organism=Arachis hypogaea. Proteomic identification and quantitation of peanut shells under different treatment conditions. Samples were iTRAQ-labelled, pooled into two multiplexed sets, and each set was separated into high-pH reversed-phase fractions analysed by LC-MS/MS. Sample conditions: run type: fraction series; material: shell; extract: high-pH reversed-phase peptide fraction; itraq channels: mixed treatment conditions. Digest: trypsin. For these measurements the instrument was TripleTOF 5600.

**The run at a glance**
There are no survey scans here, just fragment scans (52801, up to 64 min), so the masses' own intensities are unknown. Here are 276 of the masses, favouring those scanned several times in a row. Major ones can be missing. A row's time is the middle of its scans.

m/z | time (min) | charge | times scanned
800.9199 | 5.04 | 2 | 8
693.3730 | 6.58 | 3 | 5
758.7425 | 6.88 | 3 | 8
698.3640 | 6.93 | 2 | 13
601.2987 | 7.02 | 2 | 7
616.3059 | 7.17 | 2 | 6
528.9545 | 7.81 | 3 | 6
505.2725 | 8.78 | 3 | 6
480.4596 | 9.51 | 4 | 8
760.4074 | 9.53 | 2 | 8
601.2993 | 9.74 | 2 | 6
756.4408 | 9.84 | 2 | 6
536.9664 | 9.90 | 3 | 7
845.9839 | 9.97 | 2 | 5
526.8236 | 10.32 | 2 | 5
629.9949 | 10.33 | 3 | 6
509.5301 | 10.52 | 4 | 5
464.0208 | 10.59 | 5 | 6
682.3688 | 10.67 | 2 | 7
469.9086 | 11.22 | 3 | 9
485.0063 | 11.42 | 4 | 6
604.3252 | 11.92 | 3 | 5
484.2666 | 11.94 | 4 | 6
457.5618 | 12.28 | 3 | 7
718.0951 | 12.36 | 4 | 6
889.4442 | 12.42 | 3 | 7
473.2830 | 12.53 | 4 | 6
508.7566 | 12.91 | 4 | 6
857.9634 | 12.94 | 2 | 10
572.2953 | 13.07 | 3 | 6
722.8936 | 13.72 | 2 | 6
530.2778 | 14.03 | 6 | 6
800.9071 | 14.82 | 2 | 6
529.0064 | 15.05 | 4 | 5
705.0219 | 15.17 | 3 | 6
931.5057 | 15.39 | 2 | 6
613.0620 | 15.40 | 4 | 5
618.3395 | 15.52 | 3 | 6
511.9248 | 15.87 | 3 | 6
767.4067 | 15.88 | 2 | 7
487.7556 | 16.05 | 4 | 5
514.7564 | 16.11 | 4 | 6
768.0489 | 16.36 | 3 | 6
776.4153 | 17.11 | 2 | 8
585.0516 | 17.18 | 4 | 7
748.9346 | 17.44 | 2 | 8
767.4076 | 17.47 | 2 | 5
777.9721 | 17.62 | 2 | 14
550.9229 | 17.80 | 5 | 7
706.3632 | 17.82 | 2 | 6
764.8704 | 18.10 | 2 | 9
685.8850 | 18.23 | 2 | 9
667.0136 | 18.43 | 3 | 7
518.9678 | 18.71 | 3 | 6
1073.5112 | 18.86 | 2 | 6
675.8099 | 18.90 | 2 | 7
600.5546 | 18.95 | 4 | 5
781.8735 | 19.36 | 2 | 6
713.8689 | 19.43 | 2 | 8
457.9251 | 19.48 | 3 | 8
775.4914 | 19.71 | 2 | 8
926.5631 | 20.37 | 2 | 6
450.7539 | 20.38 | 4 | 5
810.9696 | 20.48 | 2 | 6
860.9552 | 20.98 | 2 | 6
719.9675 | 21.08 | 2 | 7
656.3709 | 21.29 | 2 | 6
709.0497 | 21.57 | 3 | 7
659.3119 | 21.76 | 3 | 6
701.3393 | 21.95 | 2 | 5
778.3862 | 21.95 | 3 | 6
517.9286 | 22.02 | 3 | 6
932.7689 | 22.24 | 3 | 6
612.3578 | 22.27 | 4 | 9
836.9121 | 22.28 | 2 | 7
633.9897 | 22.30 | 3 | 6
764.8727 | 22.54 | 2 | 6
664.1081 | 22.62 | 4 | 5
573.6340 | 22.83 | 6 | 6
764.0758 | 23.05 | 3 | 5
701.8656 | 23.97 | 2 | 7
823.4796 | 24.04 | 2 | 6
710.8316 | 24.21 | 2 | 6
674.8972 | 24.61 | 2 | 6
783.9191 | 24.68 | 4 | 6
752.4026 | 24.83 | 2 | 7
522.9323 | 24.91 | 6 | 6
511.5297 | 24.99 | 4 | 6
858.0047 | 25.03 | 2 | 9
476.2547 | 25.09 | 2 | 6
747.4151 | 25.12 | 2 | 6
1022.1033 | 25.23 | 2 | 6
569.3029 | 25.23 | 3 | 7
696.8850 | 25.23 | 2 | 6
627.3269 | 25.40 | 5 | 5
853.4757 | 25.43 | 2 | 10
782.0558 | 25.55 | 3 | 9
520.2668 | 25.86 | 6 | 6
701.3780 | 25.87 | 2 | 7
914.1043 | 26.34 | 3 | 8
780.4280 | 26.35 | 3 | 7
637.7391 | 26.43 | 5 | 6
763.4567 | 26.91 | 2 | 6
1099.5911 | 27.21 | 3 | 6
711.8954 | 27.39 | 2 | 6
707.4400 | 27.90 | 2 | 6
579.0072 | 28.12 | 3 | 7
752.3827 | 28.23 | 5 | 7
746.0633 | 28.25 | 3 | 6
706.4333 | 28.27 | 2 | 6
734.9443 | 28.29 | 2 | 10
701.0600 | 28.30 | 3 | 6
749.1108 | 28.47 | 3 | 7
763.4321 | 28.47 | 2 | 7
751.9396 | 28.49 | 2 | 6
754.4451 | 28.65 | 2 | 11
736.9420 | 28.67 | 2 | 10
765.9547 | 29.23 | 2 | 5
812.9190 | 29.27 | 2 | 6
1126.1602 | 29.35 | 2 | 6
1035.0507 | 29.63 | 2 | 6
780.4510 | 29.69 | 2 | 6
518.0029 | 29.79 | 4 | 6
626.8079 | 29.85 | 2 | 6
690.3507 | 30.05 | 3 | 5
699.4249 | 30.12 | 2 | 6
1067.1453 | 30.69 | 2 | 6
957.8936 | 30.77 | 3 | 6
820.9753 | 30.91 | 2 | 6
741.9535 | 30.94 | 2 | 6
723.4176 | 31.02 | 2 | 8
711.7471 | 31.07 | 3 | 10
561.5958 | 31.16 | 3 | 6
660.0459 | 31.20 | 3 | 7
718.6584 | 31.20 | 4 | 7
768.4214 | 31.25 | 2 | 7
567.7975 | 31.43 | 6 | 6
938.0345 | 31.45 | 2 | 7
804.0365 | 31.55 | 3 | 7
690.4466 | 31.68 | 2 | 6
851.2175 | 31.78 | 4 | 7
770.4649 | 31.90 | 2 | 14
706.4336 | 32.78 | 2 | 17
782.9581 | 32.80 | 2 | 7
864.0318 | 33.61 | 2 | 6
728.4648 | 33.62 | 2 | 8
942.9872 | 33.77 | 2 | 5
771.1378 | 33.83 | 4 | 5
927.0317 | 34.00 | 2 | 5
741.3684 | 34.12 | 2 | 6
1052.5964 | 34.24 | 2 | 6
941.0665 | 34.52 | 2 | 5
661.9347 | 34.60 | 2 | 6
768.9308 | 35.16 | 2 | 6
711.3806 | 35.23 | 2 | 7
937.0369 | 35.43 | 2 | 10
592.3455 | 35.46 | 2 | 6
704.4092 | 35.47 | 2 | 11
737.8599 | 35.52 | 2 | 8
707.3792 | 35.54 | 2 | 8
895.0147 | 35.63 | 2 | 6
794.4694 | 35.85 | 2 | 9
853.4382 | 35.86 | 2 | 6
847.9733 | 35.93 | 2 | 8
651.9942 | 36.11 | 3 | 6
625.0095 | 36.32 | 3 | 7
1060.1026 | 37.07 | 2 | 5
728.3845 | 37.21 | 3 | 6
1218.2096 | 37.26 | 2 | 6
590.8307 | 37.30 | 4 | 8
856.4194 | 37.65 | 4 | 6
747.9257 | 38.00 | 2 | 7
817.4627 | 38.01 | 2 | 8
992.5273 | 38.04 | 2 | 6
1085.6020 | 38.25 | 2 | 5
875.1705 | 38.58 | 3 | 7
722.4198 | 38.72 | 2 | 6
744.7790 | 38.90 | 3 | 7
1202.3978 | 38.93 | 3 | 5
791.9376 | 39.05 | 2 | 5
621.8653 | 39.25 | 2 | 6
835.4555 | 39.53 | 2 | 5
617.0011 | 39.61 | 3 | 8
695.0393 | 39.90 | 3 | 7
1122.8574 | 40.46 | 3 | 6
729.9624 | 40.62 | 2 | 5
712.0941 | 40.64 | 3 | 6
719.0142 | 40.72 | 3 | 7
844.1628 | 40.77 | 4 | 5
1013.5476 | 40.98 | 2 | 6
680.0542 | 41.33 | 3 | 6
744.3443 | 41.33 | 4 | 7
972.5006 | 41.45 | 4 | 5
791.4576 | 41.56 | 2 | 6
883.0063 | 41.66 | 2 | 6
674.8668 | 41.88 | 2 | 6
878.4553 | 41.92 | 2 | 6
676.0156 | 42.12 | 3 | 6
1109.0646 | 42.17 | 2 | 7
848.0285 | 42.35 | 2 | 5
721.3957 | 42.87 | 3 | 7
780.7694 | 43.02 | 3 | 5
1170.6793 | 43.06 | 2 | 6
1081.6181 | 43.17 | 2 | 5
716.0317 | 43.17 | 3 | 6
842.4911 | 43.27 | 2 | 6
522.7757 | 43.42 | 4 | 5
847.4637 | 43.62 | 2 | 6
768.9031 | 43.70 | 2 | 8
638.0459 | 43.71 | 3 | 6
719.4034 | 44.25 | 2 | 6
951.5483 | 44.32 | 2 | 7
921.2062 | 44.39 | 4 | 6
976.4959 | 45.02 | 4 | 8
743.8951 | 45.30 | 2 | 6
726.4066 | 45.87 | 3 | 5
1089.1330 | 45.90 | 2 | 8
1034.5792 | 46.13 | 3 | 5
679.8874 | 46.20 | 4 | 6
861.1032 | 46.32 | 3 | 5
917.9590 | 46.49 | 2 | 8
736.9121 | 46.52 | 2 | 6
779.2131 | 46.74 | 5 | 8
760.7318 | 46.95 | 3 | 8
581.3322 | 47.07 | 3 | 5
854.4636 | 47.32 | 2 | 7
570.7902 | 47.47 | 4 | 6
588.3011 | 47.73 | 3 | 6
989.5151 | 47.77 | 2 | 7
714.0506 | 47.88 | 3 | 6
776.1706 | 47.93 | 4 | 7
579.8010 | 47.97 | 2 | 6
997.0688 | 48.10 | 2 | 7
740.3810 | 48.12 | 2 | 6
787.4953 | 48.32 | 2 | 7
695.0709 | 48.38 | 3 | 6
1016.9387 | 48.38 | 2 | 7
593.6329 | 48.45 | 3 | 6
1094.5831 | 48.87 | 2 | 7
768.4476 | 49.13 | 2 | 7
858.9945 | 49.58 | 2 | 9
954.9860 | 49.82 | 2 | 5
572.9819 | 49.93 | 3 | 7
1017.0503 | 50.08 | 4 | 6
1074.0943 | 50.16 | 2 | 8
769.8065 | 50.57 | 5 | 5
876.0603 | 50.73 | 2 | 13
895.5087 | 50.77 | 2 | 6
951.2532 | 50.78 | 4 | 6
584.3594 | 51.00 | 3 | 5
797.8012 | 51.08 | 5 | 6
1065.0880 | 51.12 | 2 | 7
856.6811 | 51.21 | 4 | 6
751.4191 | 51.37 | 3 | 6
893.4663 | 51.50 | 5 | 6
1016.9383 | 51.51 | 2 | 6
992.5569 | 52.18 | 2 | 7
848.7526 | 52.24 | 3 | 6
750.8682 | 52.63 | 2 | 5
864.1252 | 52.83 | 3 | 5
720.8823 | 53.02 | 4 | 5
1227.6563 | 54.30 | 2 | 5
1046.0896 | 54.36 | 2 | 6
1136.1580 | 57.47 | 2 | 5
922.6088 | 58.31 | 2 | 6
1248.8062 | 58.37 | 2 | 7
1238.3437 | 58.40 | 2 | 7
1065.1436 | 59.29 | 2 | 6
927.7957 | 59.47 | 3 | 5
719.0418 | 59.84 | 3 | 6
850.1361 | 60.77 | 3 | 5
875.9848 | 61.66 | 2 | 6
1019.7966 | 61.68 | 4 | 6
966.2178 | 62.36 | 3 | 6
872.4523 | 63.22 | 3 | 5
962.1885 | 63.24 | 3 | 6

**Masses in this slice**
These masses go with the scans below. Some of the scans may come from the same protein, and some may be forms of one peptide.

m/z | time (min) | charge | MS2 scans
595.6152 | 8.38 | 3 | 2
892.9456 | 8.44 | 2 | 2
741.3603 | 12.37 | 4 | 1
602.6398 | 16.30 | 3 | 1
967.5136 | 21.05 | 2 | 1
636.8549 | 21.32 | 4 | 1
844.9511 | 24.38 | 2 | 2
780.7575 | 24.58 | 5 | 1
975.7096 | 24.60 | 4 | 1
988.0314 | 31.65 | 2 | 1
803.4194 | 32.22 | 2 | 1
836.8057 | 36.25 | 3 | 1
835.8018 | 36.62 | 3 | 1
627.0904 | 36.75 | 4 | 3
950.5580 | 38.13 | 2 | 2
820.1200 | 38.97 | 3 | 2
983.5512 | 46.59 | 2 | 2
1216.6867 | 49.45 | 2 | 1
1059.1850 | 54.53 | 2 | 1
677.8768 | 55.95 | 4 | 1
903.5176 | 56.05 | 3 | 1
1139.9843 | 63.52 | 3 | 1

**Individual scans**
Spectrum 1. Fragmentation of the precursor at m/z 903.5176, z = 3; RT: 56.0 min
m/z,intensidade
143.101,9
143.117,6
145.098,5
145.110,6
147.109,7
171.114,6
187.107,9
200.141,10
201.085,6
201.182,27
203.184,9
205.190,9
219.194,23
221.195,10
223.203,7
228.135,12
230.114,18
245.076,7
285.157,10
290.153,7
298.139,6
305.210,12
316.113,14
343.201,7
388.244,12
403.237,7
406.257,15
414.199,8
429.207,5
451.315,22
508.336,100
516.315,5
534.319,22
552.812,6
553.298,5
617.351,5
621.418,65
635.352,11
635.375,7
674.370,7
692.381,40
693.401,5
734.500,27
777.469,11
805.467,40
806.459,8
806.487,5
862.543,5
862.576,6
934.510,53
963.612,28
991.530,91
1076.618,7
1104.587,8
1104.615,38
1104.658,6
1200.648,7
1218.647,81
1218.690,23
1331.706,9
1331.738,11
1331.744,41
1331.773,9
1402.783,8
Ranking: {"[iTRAQ8plex]-TQTGIEGLNIAEDVTQLIGK[iTRAQ8plex]": 0.99}
Source protein: Cysteine synthase (Ahy_A03g011429, A0A445DQT8)
Peak assignments: 143.117 is internal GI-CO; 171.114 is internal GI; 201.085 is internal AE; 228.135 is internal LN; 230.114 is internal QT; 245.076 is internal ED; 305.210 is tag ion; 316.113 is internal AED; 406.257 is b1+; 414.199 is internal EGLN; 451.315 is y1+; 508.336 is y2+; 516.315 is b2-H2O+; 534.319 is b2+; 617.351 is b3-H2O+; 621.418 is y3+; 635.375 is b3+; 674.370 is b4-H2O+; 692.381 is b4+; 734.500 is y4+; 777.469 is a5+; 805.467 is b5+; 862.576 is y5+; 934.510 is b6+; 963.612 is y6+; 991.530 is b7+; 1076.618 is a8+; 1104.615 is b8+; 1200.648 is b9-H2O+; 1218.647 is b9+; 1331.744 is b10+; 1402.783 is b11+

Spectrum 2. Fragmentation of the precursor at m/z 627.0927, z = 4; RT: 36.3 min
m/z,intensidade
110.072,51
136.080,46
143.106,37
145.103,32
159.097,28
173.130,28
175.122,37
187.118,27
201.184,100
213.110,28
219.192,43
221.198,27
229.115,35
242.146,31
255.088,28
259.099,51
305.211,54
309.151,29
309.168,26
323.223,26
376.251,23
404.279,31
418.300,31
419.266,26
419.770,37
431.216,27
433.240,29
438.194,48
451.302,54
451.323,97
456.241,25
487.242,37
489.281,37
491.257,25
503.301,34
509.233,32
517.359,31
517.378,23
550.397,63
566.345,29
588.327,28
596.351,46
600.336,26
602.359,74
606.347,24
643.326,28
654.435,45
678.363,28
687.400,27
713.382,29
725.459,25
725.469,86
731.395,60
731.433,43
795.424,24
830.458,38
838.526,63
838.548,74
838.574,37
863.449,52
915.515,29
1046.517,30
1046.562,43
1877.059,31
Ranking: {"[iTRAQ8plex]-VLHAIPPNEAIDTVEVLQSR": 0.99}
Source protein: Actin-related protein 9 (Ahy_A09g043147, A0A445BHN1)
Peak assignments: 110.072 is imm(H); 175.122 is y1+; 305.211 is tag ion; 404.279 is b1+; 419.770 is b5++; 438.194 is internal PPNE; 503.301 is y4+; 509.233 is internal PPNEA; 517.359 is b2+; 602.359 is y5+; 654.435 is b3+; 713.382 is y6-H2O+; 725.459 is b4+; 731.395 is y6+; 830.458 is y7+; 838.548 is b5+; 1046.562 is y9+

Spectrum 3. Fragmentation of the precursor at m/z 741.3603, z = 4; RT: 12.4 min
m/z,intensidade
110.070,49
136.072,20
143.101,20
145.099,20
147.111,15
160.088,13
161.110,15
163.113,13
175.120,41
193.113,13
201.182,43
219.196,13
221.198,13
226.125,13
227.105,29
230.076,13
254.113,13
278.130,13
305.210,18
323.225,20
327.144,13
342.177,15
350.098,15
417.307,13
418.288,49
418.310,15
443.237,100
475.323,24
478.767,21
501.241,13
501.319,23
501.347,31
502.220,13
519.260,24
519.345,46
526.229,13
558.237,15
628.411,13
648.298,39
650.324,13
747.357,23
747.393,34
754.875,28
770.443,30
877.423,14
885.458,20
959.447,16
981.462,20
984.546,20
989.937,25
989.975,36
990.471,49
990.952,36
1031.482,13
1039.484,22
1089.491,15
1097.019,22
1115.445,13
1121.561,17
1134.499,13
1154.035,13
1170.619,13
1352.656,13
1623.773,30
Ranking: {"[iTRAQ8plex]-LTHNDVPEEDRYGNATVVENTER": 0.99}
Source protein: Activator of Hsp90 ATPase AHSA1-like N-terminal domain-containing protein (Ahy_B06g080137, A0A444YH54)
Peak assignments: 110.070 is imm(H); 175.120 is y1+; 227.105 is internal PE; 230.076 is internal ND; 443.237 is b5++; 501.241 is y4-H2O+; 502.220 is y4-NH3+; 519.260 is y4+; 519.345 is b2+; 628.411 is a3+; 648.298 is y5+; 747.357 is y6+; 754.875 is y13++; 770.443 is b4+; 885.458 is b5+; 981.462 is y17-NH3++; 984.546 is b6+; 989.975 is y17++; 990.471 is y17++ M+1; 1039.484 is y18++; 1097.019 is y19++; 1154.035 is y20++; 1352.656 is y12+; 1623.773 is y14+

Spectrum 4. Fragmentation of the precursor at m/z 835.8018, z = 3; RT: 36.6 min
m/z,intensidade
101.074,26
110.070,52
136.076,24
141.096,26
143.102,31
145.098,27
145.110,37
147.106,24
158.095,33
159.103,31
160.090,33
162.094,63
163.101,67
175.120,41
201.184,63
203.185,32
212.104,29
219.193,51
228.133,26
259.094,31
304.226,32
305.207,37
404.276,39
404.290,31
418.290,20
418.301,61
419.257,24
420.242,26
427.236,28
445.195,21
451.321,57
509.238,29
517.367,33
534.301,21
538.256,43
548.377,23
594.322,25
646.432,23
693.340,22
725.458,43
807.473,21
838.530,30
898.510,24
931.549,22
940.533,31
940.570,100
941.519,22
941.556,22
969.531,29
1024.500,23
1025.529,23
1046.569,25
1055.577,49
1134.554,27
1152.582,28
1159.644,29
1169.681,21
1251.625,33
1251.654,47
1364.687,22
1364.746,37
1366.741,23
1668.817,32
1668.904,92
The same neutral mass as scan 2, in a different charge state and at about the same time. Shared peaks include that scan's b1+, b2+, b4+, b5+ and y1+.
Ranking: {"[iTRAQ8plex]-VLHAIPPNEAIDTVEVLQSR": 0.90}
Source protein: Actin-related protein 9 (Ahy_A09g043147, A0A445BHN1)
Peak assignments: 110.070 is imm(H); 158.095 is y1-NH3+; 175.120 is y1+; 404.276 is b1+; 517.367 is b2+; 725.458 is b4+; 838.530 is b5+; 1159.644 is y10+

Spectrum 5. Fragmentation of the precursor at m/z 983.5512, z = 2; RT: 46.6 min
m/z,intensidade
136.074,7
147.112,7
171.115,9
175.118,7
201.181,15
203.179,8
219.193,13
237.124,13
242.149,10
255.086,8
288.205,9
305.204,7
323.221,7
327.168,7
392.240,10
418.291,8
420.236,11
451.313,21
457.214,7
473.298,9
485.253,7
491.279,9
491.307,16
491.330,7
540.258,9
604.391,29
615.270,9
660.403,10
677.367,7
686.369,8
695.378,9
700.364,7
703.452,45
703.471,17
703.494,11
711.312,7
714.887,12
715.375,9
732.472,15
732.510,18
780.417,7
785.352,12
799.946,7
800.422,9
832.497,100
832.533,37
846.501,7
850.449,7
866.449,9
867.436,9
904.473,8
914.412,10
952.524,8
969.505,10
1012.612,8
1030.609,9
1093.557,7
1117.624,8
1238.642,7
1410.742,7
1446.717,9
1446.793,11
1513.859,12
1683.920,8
Ranking: {"[iTRAQ8plex]-SVLVEPTSGNTGIGLAF": 0.99}
Source protein: Cysteine synthase (Ahy_A03g011429, A0A445DQT8)
Peak assignments: 237.124 is y2+; 242.149 is internal GLA; 392.240 is b1+; 473.298 is b2-H2O+; 491.307 is b2+; 604.391 is b3+; 703.471 is b4+; 832.497 is b5+; 1012.612 is b7-H2O+; 1030.609 is b7+; 1117.624 is b8+; 1446.793 is b12+

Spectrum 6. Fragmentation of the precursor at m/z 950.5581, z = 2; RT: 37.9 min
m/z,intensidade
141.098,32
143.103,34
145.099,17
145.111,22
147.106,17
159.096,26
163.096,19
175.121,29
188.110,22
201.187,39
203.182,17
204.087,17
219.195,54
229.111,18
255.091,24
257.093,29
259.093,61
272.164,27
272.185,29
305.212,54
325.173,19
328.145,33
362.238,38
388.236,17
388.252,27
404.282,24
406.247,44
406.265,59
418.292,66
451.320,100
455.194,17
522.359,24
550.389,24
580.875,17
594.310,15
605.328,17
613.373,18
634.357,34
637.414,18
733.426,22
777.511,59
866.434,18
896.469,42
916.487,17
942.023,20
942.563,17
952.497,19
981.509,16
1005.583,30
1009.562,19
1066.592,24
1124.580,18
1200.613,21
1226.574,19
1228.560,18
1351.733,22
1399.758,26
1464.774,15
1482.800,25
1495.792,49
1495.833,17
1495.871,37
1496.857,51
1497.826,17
Ranking: {"[iTRAQ8plex]-TPMVYLNNIVK[iTRAQ8plex]": 0.99}
Source protein: Cysteine synthase (Ahy_A03g011429, A0A445DQT8)
Peak assignments: 305.212 is tag ion; 406.265 is b1+; 451.320 is y1+; 550.389 is y2+; 634.357 is b3+; 733.426 is b4+; 777.511 is y4+; 896.469 is b5+; 1009.562 is b6+

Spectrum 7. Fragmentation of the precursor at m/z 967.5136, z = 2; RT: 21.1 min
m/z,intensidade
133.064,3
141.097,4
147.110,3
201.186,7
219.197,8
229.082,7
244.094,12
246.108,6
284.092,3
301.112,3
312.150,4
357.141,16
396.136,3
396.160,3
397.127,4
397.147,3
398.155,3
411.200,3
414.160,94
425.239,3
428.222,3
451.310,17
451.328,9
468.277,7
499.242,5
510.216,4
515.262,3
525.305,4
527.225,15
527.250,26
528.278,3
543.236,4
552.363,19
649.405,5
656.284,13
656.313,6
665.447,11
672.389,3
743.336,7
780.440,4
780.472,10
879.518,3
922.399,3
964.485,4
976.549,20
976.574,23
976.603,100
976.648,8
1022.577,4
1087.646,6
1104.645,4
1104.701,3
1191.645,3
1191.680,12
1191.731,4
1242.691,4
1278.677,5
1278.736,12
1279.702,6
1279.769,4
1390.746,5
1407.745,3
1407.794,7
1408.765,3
Ranking: {"[Acetyl]-ADQGLESSQPVDLTK[iTRAQ8plex]": 0.99}
Source protein: TATA-box-binding protein (Ahy_A08g037525, A0A445BR06)
Peak assignments: 229.082 is b2+; 244.094 is internal DQ; 301.112 is internal DQG; 357.141 is b3+; 414.160 is b4+; 425.239 is internal PVDL; 451.310 is y1+; 510.216 is b5-NH3+; 527.250 is b5+; 552.363 is y2+; 656.284 is b6+; 665.447 is y3+; 780.440 is y12-H2O++; 780.472 is y4+; 976.603 is y6+; 1087.646 is y7-NH3+; 1104.645 is y7+; 1191.680 is y8+; 1278.736 is y9+; 1390.746 is y10-NH3+; 1407.745 is y10+

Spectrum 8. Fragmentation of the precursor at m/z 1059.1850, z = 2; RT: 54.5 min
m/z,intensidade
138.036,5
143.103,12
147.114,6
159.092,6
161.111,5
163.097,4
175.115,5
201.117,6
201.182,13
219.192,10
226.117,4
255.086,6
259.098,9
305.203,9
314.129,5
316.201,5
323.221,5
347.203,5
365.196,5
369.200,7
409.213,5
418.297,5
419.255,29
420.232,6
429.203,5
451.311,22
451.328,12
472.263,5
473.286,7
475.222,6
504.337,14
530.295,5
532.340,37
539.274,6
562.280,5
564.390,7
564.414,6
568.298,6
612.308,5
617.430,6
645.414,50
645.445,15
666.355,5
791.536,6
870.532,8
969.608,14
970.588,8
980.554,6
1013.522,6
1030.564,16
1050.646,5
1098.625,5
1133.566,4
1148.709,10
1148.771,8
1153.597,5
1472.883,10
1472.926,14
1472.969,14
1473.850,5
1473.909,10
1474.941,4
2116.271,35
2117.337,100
Ranking: {"[iTRAQ8plex]-NIIPQVPLFNILK[iTRAQ8plex]": 0.99}
Source protein: U4/U6.U5 tri-snRNP-associated protein (Ahy_A06g030611, A0A445CWU3)
Peak assignments: 419.255 is b1+; 451.311 is y1+; 504.337 is a2+; 532.340 is b2+; 617.430 is a3+; 645.414 is b3+; 791.536 is y4+; 870.532 is b5+; 969.608 is b6+; 1050.646 is p-NH3++; 1472.926 is y10+; 2117.337 is p+

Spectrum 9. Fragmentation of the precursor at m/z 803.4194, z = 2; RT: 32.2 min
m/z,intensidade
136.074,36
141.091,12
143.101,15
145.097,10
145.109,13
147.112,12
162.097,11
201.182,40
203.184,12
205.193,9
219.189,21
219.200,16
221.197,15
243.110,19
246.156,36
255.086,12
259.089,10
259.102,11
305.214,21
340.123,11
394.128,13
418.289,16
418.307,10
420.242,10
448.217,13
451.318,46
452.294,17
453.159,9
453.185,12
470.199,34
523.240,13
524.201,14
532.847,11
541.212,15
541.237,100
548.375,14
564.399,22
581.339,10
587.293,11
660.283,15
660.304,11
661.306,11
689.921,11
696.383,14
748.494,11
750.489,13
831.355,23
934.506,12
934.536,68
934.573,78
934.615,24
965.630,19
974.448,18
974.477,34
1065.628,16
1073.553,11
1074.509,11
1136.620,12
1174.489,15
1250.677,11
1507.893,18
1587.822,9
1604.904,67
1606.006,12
Ranking: {"[Acetyl]-ANQNAMPSWLK[iTRAQ8plex]": 0.99}
Source protein: AMP-dependent synthetase/ligase domain-containing protein (Ahy_A09g045562, A0A445BMM9)
Peak assignments: 305.214 is tag ion; 451.318 is y1+; 470.199 is b4+; 524.201 is b5-NH3+; 541.237 is b5+; 564.399 is y2+; 750.489 is y3+; 934.573 is y5+; 1065.628 is y6+; 1250.677 is y8+

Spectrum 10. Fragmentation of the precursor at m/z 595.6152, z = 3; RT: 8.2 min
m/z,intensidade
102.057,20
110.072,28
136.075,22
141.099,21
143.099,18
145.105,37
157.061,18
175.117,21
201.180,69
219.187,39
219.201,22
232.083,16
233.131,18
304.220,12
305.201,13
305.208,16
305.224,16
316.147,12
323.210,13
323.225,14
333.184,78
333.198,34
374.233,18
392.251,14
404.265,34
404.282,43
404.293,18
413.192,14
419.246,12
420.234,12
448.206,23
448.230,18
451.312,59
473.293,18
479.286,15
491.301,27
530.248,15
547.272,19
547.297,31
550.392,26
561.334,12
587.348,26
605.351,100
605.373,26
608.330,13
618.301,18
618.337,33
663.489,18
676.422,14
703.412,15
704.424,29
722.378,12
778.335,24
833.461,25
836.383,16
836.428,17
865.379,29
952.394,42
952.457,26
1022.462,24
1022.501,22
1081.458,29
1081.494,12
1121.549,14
Ranking: {"[iTRAQ8plex]-VSNVESSC[Carbamidomethyl]AVDGTR": 0.99}
Source protein: RNase III domain-containing protein (Ahy_A01g001901, A0A445EQ59)
Peak assignments: 175.117 is y1+; 316.147 is internal VES; 333.184 is y3+; 404.282 is b1+; 448.206 is y4+; 473.293 is b2-H2O+; 491.301 is b2+; 530.248 is y5-NH3+; 547.272 is y5+; 587.348 is b3-H2O+; 605.351 is b3+; 676.422 is a4+; 704.424 is b4+; 778.335 is y7+; 833.461 is b5+; 865.379 is y8+; 952.394 is y9+; 1081.458 is y10+

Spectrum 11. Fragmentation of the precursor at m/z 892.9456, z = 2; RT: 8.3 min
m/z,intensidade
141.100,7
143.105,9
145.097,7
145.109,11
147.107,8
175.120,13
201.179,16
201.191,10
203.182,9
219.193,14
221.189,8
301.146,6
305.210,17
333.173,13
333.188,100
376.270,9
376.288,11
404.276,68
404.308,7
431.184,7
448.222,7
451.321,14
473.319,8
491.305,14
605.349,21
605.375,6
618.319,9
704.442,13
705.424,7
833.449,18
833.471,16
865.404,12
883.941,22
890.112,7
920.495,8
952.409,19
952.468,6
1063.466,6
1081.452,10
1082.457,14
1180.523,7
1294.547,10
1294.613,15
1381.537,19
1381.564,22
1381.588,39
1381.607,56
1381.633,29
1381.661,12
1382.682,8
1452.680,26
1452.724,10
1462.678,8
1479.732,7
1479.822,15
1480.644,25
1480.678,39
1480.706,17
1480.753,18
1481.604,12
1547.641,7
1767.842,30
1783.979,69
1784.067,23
The same neutral mass as scan 10, at another charge and at about the same time. The peaks in common include that scan's b1+, b2+, b3+, b5+, y1+, y3+, y9+ and y10+.
Ranking: {"[iTRAQ8plex]-VSNVESSC[Carbamidomethyl]AVDGTR": 0.99}
Source protein: RNase III domain-containing protein (Ahy_A01g001901, A0A445EQ59)
Peak assignments: 175.120 is y1+; 305.210 is tag ion; 333.188 is y3+; 376.288 is a1+; 404.276 is b1+; 431.184 is y4-NH3+; 448.222 is y4+; 491.305 is b2+; 605.349 is b3+; 618.319 is y6+; 833.471 is b5+; 883.941 is p-H2O++; 920.495 is b6+; 952.409 is y9+; 1063.466 is y10-H2O+; 1081.452 is y10+; 1180.523 is y11+; 1294.547 is y12+; 1381.607 is y13+; 1452.680 is b11+

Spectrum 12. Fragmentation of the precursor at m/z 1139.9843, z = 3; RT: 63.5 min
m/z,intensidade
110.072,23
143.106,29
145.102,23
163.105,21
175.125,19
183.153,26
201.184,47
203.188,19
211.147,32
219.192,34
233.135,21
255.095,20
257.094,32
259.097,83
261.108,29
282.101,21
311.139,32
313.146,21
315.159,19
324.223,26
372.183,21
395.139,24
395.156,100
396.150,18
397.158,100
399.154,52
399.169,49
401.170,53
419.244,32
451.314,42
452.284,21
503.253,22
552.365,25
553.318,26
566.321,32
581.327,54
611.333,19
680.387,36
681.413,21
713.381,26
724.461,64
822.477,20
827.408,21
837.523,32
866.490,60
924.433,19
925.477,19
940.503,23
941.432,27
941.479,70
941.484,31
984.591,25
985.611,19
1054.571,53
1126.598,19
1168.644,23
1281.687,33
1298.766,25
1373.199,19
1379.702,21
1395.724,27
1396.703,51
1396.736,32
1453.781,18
Ranking: {"[iTRAQ8plex]-NFFNNLLNDLPILTGESNLFIATTK[iTRAQ8plex]": 0.99}
Source protein: Activator of Hsp90 ATPase AHSA1-like N-terminal domain-containing protein (Ahy_B06g080137, A0A444YH54)
Peak assignments: 451.314 is y1+; 552.365 is y2+; 566.321 is b2+; 713.381 is b3+; 724.461 is y4+; 837.523 is y5+; 924.433 is b5-NH3+; 941.479 is b5+; 984.591 is y6+; 1054.571 is b6+; 1281.687 is b8+; 1298.766 is y9+; 1379.702 is b9-NH3+; 1396.703 is b9+

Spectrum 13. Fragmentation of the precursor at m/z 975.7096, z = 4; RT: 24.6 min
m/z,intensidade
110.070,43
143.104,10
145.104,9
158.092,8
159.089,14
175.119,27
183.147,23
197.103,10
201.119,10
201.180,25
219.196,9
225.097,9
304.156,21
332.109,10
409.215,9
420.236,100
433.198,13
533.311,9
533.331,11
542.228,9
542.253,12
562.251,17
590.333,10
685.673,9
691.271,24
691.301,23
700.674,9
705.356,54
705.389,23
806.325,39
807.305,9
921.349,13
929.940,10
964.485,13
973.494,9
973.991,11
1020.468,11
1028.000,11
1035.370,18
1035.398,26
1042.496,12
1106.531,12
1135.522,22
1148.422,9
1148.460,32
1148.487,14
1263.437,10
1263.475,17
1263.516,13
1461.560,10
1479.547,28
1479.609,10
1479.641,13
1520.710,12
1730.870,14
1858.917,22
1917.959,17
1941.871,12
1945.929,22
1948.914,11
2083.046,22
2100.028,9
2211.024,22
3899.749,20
Ranking: {"[iTRAQ8plex]-DIGDWEDTQRPLQSHQPLSEDLNDDEEEER": 0.99}
Source protein: Uncharacterized protein (Ahy_B05g078791, A0A444Z810)
Peak assignments: 110.070 is imm(H); 158.092 is y1-NH3+; 159.089 is imm(W); 175.119 is y1+; 197.103 is internal SH-CO; 225.097 is internal SH; 304.156 is y2+; 332.109 is internal SED; 420.236 is b1+; 433.198 is y3+; 533.331 is b2+; 562.251 is y4+; 691.301 is y5+; 806.325 is y6+; 921.349 is y7+; 964.485 is b14-H2O++; 973.494 is b14++; 973.991 is b14++ M+1; 1035.398 is y8+; 1135.522 is b7+; 1148.460 is y9+; 1263.516 is y10+; 1461.560 is y12-H2O+; 1479.547 is y12+; 1520.710 is b10+; 1730.870 is b12+; 1858.917 is b13+; 1917.959 is a14+; 1945.929 is b14+; 2083.046 is b15+

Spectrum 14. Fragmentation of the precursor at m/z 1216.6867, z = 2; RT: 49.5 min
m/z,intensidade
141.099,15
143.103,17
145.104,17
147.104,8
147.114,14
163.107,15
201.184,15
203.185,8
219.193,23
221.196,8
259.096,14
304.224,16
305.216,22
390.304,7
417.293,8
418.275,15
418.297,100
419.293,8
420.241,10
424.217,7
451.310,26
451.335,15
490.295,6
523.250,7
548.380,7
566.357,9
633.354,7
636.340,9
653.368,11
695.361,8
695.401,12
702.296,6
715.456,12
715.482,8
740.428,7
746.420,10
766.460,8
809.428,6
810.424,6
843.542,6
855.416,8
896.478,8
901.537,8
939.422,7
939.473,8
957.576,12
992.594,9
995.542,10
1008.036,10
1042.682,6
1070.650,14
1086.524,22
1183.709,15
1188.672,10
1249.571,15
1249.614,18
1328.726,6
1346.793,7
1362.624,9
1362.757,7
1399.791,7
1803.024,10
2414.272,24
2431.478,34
Ranking: {"[iTRAQ8plex]-LPSIQNIIYFEDEDK[iTRAQ8plex]": 0.99}
Source protein: AMP-dependent synthetase/ligase domain-containing protein (Ahy_A09g045562, A0A445BMM9)
Peak assignments: 390.304 is a1+; 418.297 is b1+; 451.310 is y1+; 695.401 is y3+; 715.456 is b4+; 810.424 is y4+; 939.473 is y5+; 957.576 is b6+; 1008.036 is y14++; 1070.650 is b7+; 1086.524 is y6+; 1249.571 is y7+; 1346.793 is b9+

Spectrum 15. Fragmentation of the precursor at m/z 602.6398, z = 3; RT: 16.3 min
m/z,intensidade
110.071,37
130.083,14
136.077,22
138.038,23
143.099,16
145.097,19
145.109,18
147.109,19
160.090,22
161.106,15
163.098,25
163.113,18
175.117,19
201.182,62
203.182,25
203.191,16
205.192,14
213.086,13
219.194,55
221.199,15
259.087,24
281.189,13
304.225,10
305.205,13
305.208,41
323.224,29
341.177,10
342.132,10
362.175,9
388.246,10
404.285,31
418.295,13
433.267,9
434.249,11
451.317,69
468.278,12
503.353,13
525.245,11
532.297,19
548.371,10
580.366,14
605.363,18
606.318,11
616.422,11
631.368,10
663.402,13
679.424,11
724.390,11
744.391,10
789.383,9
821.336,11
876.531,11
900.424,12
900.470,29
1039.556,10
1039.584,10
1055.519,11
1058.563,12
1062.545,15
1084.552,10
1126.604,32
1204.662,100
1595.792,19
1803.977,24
Ranking: no reliable match

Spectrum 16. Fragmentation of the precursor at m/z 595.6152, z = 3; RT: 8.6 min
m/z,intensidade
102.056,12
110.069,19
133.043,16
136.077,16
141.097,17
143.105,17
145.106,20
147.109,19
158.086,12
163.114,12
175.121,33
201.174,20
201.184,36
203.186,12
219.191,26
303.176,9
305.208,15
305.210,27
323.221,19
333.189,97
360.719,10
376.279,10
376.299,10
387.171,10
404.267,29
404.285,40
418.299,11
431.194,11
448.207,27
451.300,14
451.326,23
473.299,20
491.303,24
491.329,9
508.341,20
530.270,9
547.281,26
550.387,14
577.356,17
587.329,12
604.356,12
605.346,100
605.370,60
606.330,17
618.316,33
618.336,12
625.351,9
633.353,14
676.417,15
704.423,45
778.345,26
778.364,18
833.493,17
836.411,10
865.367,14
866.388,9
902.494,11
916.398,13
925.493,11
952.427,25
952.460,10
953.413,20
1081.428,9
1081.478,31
Same precursor as scan 10 and at about the same time. Recurring here: that scan's b4+, y1+, y3+, y4+, y5+, y7+, y8+ and y10+.
Ranking: {"[iTRAQ8plex]-VSNVESSC[Carbamidomethyl]AVDGTR": 0.99}
Source protein: RNase III domain-containing protein (Ahy_A01g001901, A0A445EQ59)
Peak assignments: 102.056 is imm(E); 133.043 is imm(C(cam)); 175.121 is y1+; 305.210 is tag ion; 333.189 is y3+; 376.279 is a1+; 404.285 is b1+; 431.194 is y4-NH3+; 448.207 is y4+; 473.299 is b2-H2O+; 491.303 is b2+; 547.281 is y5+; 577.356 is a3+; 605.346 is b3+; 618.316 is y6+; 704.423 is b4+; 778.345 is y7+; 865.367 is y8+; 902.494 is b6-H2O+; 952.427 is y9+; 1081.478 is y10+

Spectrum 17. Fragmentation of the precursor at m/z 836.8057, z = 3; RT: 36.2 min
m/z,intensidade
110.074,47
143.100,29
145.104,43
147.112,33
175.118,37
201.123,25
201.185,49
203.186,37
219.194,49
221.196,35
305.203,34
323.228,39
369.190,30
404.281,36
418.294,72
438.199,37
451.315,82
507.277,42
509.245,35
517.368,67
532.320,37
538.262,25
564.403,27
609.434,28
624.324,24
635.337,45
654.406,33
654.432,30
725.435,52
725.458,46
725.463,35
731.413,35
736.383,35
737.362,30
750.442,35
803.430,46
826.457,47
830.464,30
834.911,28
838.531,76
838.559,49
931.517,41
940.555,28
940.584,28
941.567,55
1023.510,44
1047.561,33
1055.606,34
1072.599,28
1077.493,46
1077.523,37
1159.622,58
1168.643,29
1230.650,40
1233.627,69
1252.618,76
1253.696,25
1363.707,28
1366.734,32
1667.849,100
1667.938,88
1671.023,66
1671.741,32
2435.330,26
Ranking: {"[iTRAQ8plex]-VLHAIPPNEAIDTVEVLQSR at M+3": 0.95}
Source protein: Actin-related protein 9 (Ahy_A09g043147, A0A445BHN1)
Peak assignments: 110.074 is imm(H); 175.118 is y1+; 404.281 is b1+; 438.199 is internal PPNE; 517.368 is b2+; 654.432 is b3+; 725.463 is b4+; 731.413 is y6+; 830.464 is y7+; 838.559 is b5+; 931.517 is y8+; 1159.622 is y10+; 1230.650 is y11+; 1667.849 is y15+

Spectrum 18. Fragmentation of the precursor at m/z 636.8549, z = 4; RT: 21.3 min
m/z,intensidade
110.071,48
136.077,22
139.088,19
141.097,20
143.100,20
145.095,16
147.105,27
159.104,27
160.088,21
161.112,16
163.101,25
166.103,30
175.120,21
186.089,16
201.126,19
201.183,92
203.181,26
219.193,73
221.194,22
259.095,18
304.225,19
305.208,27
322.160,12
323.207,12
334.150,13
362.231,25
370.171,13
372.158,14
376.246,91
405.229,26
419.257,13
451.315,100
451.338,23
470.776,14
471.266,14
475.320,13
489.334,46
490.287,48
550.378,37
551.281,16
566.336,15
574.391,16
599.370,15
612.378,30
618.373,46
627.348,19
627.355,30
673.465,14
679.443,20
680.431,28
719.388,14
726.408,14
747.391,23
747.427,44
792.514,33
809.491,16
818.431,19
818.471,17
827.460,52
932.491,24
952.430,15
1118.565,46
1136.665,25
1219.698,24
Ranking: {"[iTRAQ8plex]-GQHVTILTTPSNAQLLDK[iTRAQ8plex]": 0.99}
Source protein: Glycosyltransferase (Ahy_A03g011357, A0A445DQH5)
Peak assignments: 110.071 is imm(H); 305.208 is tag ion; 362.231 is b1+; 370.171 is internal PSNA; 405.229 is b5-H2O++; 451.315 is y1+; 470.776 is b6++; 490.287 is b2+; 566.336 is y2+; 627.348 is b3+; 726.408 is b4+; 792.514 is y4+; 827.460 is b5+; 1136.665 is b8-H2O+

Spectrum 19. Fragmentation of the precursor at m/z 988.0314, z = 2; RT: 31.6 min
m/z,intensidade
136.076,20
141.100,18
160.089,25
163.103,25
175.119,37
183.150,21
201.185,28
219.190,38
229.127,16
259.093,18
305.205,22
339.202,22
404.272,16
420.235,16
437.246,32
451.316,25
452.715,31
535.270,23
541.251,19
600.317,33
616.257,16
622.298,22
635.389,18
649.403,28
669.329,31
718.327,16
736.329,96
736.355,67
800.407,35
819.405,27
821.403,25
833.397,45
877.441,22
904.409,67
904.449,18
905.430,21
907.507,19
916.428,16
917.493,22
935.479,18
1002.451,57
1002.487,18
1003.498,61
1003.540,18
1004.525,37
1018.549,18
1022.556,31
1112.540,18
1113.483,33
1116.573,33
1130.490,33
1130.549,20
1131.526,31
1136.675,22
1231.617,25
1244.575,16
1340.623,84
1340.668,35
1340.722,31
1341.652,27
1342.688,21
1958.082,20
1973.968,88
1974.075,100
Ranking: no confident match

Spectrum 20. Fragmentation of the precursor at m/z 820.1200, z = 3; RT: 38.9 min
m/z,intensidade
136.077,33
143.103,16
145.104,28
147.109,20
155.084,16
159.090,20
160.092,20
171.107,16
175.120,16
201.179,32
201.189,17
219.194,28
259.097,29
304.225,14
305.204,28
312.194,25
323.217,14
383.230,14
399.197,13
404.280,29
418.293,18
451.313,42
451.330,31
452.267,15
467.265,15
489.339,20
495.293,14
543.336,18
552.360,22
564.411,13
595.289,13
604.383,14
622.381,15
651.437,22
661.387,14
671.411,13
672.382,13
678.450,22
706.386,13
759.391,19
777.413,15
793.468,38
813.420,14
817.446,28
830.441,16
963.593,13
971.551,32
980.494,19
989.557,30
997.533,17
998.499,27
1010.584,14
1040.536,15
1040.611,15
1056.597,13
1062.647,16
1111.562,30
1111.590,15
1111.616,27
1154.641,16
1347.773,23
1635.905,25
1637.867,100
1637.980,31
Ranking: {"[iTRAQ8plex]-ALDGSSYLPGMVGLN[Deamidated]NIK[iTRAQ8plex]": 0.95}
Source protein: U4/U6.U5 tri-snRNP-associated protein (Ahy_A06g030611, A0A445CWU3)
Peak assignments: 136.077 is imm(Y); 451.313 is y1+; 489.339 is b2+; 564.411 is y2+; 661.387 is b4+; 678.450 is y3+; 793.468 is y4+; 817.446 is b6-H2O+; 963.593 is y6+; 980.494 is b7-H2O+; 998.499 is b7+; 1062.647 is y7+; 1111.590 is b8+; 1347.773 is y10+

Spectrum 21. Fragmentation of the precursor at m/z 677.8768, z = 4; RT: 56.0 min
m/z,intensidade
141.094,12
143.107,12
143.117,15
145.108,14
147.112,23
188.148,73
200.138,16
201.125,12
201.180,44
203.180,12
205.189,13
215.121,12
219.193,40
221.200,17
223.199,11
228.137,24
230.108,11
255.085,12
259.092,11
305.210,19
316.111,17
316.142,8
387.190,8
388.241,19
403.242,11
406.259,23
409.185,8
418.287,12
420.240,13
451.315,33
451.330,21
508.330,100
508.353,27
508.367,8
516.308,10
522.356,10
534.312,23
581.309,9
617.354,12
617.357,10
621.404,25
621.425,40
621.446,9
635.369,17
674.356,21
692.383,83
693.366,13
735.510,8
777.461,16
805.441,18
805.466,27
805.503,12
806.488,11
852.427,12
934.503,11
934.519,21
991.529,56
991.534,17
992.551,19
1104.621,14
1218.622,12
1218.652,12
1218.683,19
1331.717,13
Same neutral mass as scan 1, at another charge and at about the same time. Shared peaks include scan 1's b5+, b6+, b7+, b8+, b9+, y1+, y2+ and y3+.
Ranking: {"[iTRAQ8plex]-TQTGIEGLNIAEDVTQLIGK[iTRAQ8plex]": 0.99}
Source protein: Cysteine synthase (Ahy_A03g011429, A0A445DQT8)
Peak assignments: 305.210 is tag ion; 316.111 is internal AED; 406.259 is b1+; 451.315 is y1+; 508.330 is y2+; 516.308 is b2-H2O+; 534.312 is b2+; 617.357 is b3-H2O+; 621.425 is y3+; 635.369 is b3+; 692.383 is b4+; 805.466 is b5+; 934.519 is b6+; 991.534 is b7+; 1104.621 is b8+; 1218.652 is b9+

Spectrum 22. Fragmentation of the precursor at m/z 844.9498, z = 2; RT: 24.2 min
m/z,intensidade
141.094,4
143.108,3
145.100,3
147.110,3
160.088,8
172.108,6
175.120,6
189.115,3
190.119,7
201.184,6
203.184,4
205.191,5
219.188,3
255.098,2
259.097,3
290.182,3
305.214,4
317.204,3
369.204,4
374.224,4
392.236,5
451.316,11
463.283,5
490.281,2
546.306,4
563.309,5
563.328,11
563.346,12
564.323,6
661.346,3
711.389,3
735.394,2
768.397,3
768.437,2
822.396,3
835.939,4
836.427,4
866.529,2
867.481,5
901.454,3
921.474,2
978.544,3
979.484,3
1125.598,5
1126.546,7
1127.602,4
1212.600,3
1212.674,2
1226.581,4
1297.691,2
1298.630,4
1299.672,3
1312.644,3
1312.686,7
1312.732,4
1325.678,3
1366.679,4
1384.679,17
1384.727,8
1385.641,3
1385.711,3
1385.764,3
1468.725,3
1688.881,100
Ranking: {"[iTRAQ8plex]-SATFGVSGDGFIAR": 0.99}
Source protein: Pectinesterase (Ahy_B03g065807, A0A445A2F0)
Peak assignments: 175.120 is y1+; 392.236 is b1+; 463.283 is b2+; 546.306 is y5-NH3+; 563.328 is y5+; 564.323 is b3+; 711.389 is b4+; 822.396 is y8+; 835.939 is p-H2O++; 836.427 is p-NH3++; 867.481 is b6+; 921.474 is y9+; 1126.546 is b9+; 1312.644 is b11-H2O+; 1688.881 is p+

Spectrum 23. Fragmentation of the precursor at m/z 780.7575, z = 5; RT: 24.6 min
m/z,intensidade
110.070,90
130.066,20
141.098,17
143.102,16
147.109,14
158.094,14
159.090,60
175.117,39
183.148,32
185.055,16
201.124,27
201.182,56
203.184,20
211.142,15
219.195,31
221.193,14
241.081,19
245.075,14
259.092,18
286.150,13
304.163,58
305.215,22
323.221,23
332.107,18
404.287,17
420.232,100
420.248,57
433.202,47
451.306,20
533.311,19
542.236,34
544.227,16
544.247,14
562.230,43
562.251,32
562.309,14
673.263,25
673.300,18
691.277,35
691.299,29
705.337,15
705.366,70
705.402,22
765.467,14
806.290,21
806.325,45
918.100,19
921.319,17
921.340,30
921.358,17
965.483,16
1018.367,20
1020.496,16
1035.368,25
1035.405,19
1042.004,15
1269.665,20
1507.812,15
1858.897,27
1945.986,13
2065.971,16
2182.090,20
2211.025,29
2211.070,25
Same neutral mass as scan 13, at another charge and at about the same time. The peaks in common include that scan's b13+, y1+, y2+, y3+, y4+, y5+, y6+ and y7+.
Ranking: {"[iTRAQ8plex]-DIGDWEDTQRPLQSHQPLSEDLNDDEEEER": 0.99}
Source protein: Uncharacterized protein (Ahy_B05g078791, A0A444Z810)
Peak assignments: 110.070 is imm(H); 158.094 is y1-NH3+; 159.090 is imm(W); 175.117 is y1+; 183.148 is internal PL-CO; 201.124 is internal LS; 211.142 is internal PL; 241.081 is internal EE-H2O; 245.075 is internal ED; 259.092 is internal EE; 286.150 is y2-H2O+; 304.163 is y2+; 332.107 is internal SED; 420.232 is b1+; 433.202 is y3+; 544.227 is y4-H2O+; 562.251 is y4+; 691.299 is y5+; 705.366 is b4+; 806.325 is y6+; 918.100 is b21+++; 921.340 is y7+; 1018.367 is y8-NH3+; 1020.496 is b6+; 1035.368 is y8+; 1042.004 is b15++; 1858.897 is b13+; 1945.986 is b14+; 2065.971 is b15-NH3+; 2211.070 is b16+

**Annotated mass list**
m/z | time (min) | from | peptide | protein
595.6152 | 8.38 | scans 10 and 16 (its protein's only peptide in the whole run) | [iTRAQ8plex]-VSNVESSC[Carbamidomethyl]AVDGTR | RNase III domain-containing protein (A0A445EQ59) (rests on one peptide)
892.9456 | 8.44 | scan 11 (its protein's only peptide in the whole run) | [iTRAQ8plex]-VSNVESSC[Carbamidomethyl]AVDGTR | RNase III domain-containing protein (A0A445EQ59) (rests on one peptide)
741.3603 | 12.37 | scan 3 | [iTRAQ8plex]-LTHNDVPEEDRYGNATVVENTER | Activator of Hsp90 ATPase AHSA1-like N-terminal domain-containing protein (A0A444YH54)
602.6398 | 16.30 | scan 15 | unlabelled | -
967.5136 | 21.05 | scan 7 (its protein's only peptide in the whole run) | [Acetyl]-ADQGLESSQPVDLTK[iTRAQ8plex] | TATA-box-binding protein (A0A445BR06) (rests on one peptide)
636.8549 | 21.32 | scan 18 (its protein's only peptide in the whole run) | [iTRAQ8plex]-GQHVTILTTPSNAQLLDK[iTRAQ8plex] | Glycosyltransferase (A0A445DQH5) (rests on one peptide)
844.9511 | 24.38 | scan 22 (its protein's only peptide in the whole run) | [iTRAQ8plex]-SATFGVSGDGFIAR | Pectinesterase (A0A445A2F0) (rests on one peptide)
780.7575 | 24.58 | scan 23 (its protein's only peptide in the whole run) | [iTRAQ8plex]-DIGDWEDTQRPLQSHQPLSEDLNDDEEEER | Uncharacterized protein (A0A444Z810) (rests on one peptide)
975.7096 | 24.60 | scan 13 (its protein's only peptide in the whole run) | [iTRAQ8plex]-DIGDWEDTQRPLQSHQPLSEDLNDDEEEER | Uncharacterized protein (A0A444Z810) (rests on one peptide)
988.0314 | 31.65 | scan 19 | unlabelled | -
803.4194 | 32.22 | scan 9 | [Acetyl]-ANQNAMPSWLK[iTRAQ8plex] | AMP-dependent synthetase/ligase domain-containing protein (A0A445BMM9)
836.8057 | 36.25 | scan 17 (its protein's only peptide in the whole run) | [iTRAQ8plex]-VLHAIPPNEAIDTVEVLQSR at M+3 | Actin-related protein 9 (A0A445BHN1) (rests on one peptide)
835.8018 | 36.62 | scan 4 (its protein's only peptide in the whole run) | [iTRAQ8plex]-VLHAIPPNEAIDTVEVLQSR | Actin-related protein 9 (A0A445BHN1) (rests on one peptide)
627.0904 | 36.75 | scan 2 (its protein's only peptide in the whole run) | [iTRAQ8plex]-VLHAIPPNEAIDTVEVLQSR | Actin-related protein 9 (A0A445BHN1) (rests on one peptide)
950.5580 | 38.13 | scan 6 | [iTRAQ8plex]-TPMVYLNNIVK[iTRAQ8plex] | Cysteine synthase (A0A445DQT8)
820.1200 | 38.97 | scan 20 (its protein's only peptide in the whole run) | [iTRAQ8plex]-ALDGSSYLPGMVGLN[Deamidated]NIK[iTRAQ8plex] | U4/U6.U5 tri-snRNP-associated protein (A0A445CWU3) (rests on one peptide)
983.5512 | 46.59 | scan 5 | [iTRAQ8plex]-SVLVEPTSGNTGIGLAF | Cysteine synthase (A0A445DQT8)
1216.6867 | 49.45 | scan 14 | [iTRAQ8plex]-LPSIQNIIYFEDEDK[iTRAQ8plex] | AMP-dependent synthetase/ligase domain-containing protein (A0A445BMM9)
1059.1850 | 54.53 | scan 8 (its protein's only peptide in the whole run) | [iTRAQ8plex]-NIIPQVPLFNILK[iTRAQ8plex] | U4/U6.U5 tri-snRNP-associated protein (A0A445CWU3) (rests on one peptide)
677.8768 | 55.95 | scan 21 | [iTRAQ8plex]-TQTGIEGLNIAEDVTQLIGK[iTRAQ8plex] | Cysteine synthase (A0A445DQT8)
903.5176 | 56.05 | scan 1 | [iTRAQ8plex]-TQTGIEGLNIAEDVTQLIGK[iTRAQ8plex] | Cysteine synthase (A0A445DQT8)
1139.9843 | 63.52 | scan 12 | [iTRAQ8plex]-NFFNNLLNDLPILTGESNLFIATTK[iTRAQ8plex] | Activator of Hsp90 ATPase AHSA1-like N-terminal domain-containing protein (A0A444YH54)

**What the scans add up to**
- Scans 1, 5, 6 and 21: 3 peptides of Cysteine synthase (Ahy_A03g011429, A0A445DQT8). These scans cover residues 82-112 and 154-170 of its 408 residues.
- Scans 3 and 12: 2 peptides of Activator of Hsp90 ATPase AHSA1-like N-terminal domain-containing protein (Ahy_B06g080137, A0A444YH54). These scans cover residues 38-62 and 319-341 of its 359 residues.
- Scans 8 and 20: 2 peptides of U4/U6.U5 tri-snRNP-associated protein (Ahy_A06g030611, A0A445CWU3). These scans cover residues 224-241 and 421-433 of its 573 residues.
- Scans 9 and 14: 2 peptides of AMP-dependent synthetase/ligase domain-containing protein (Ahy_A09g045562, A0A445BMM9). These scans cover residues 2-12 and 229-243 of its 736 residues.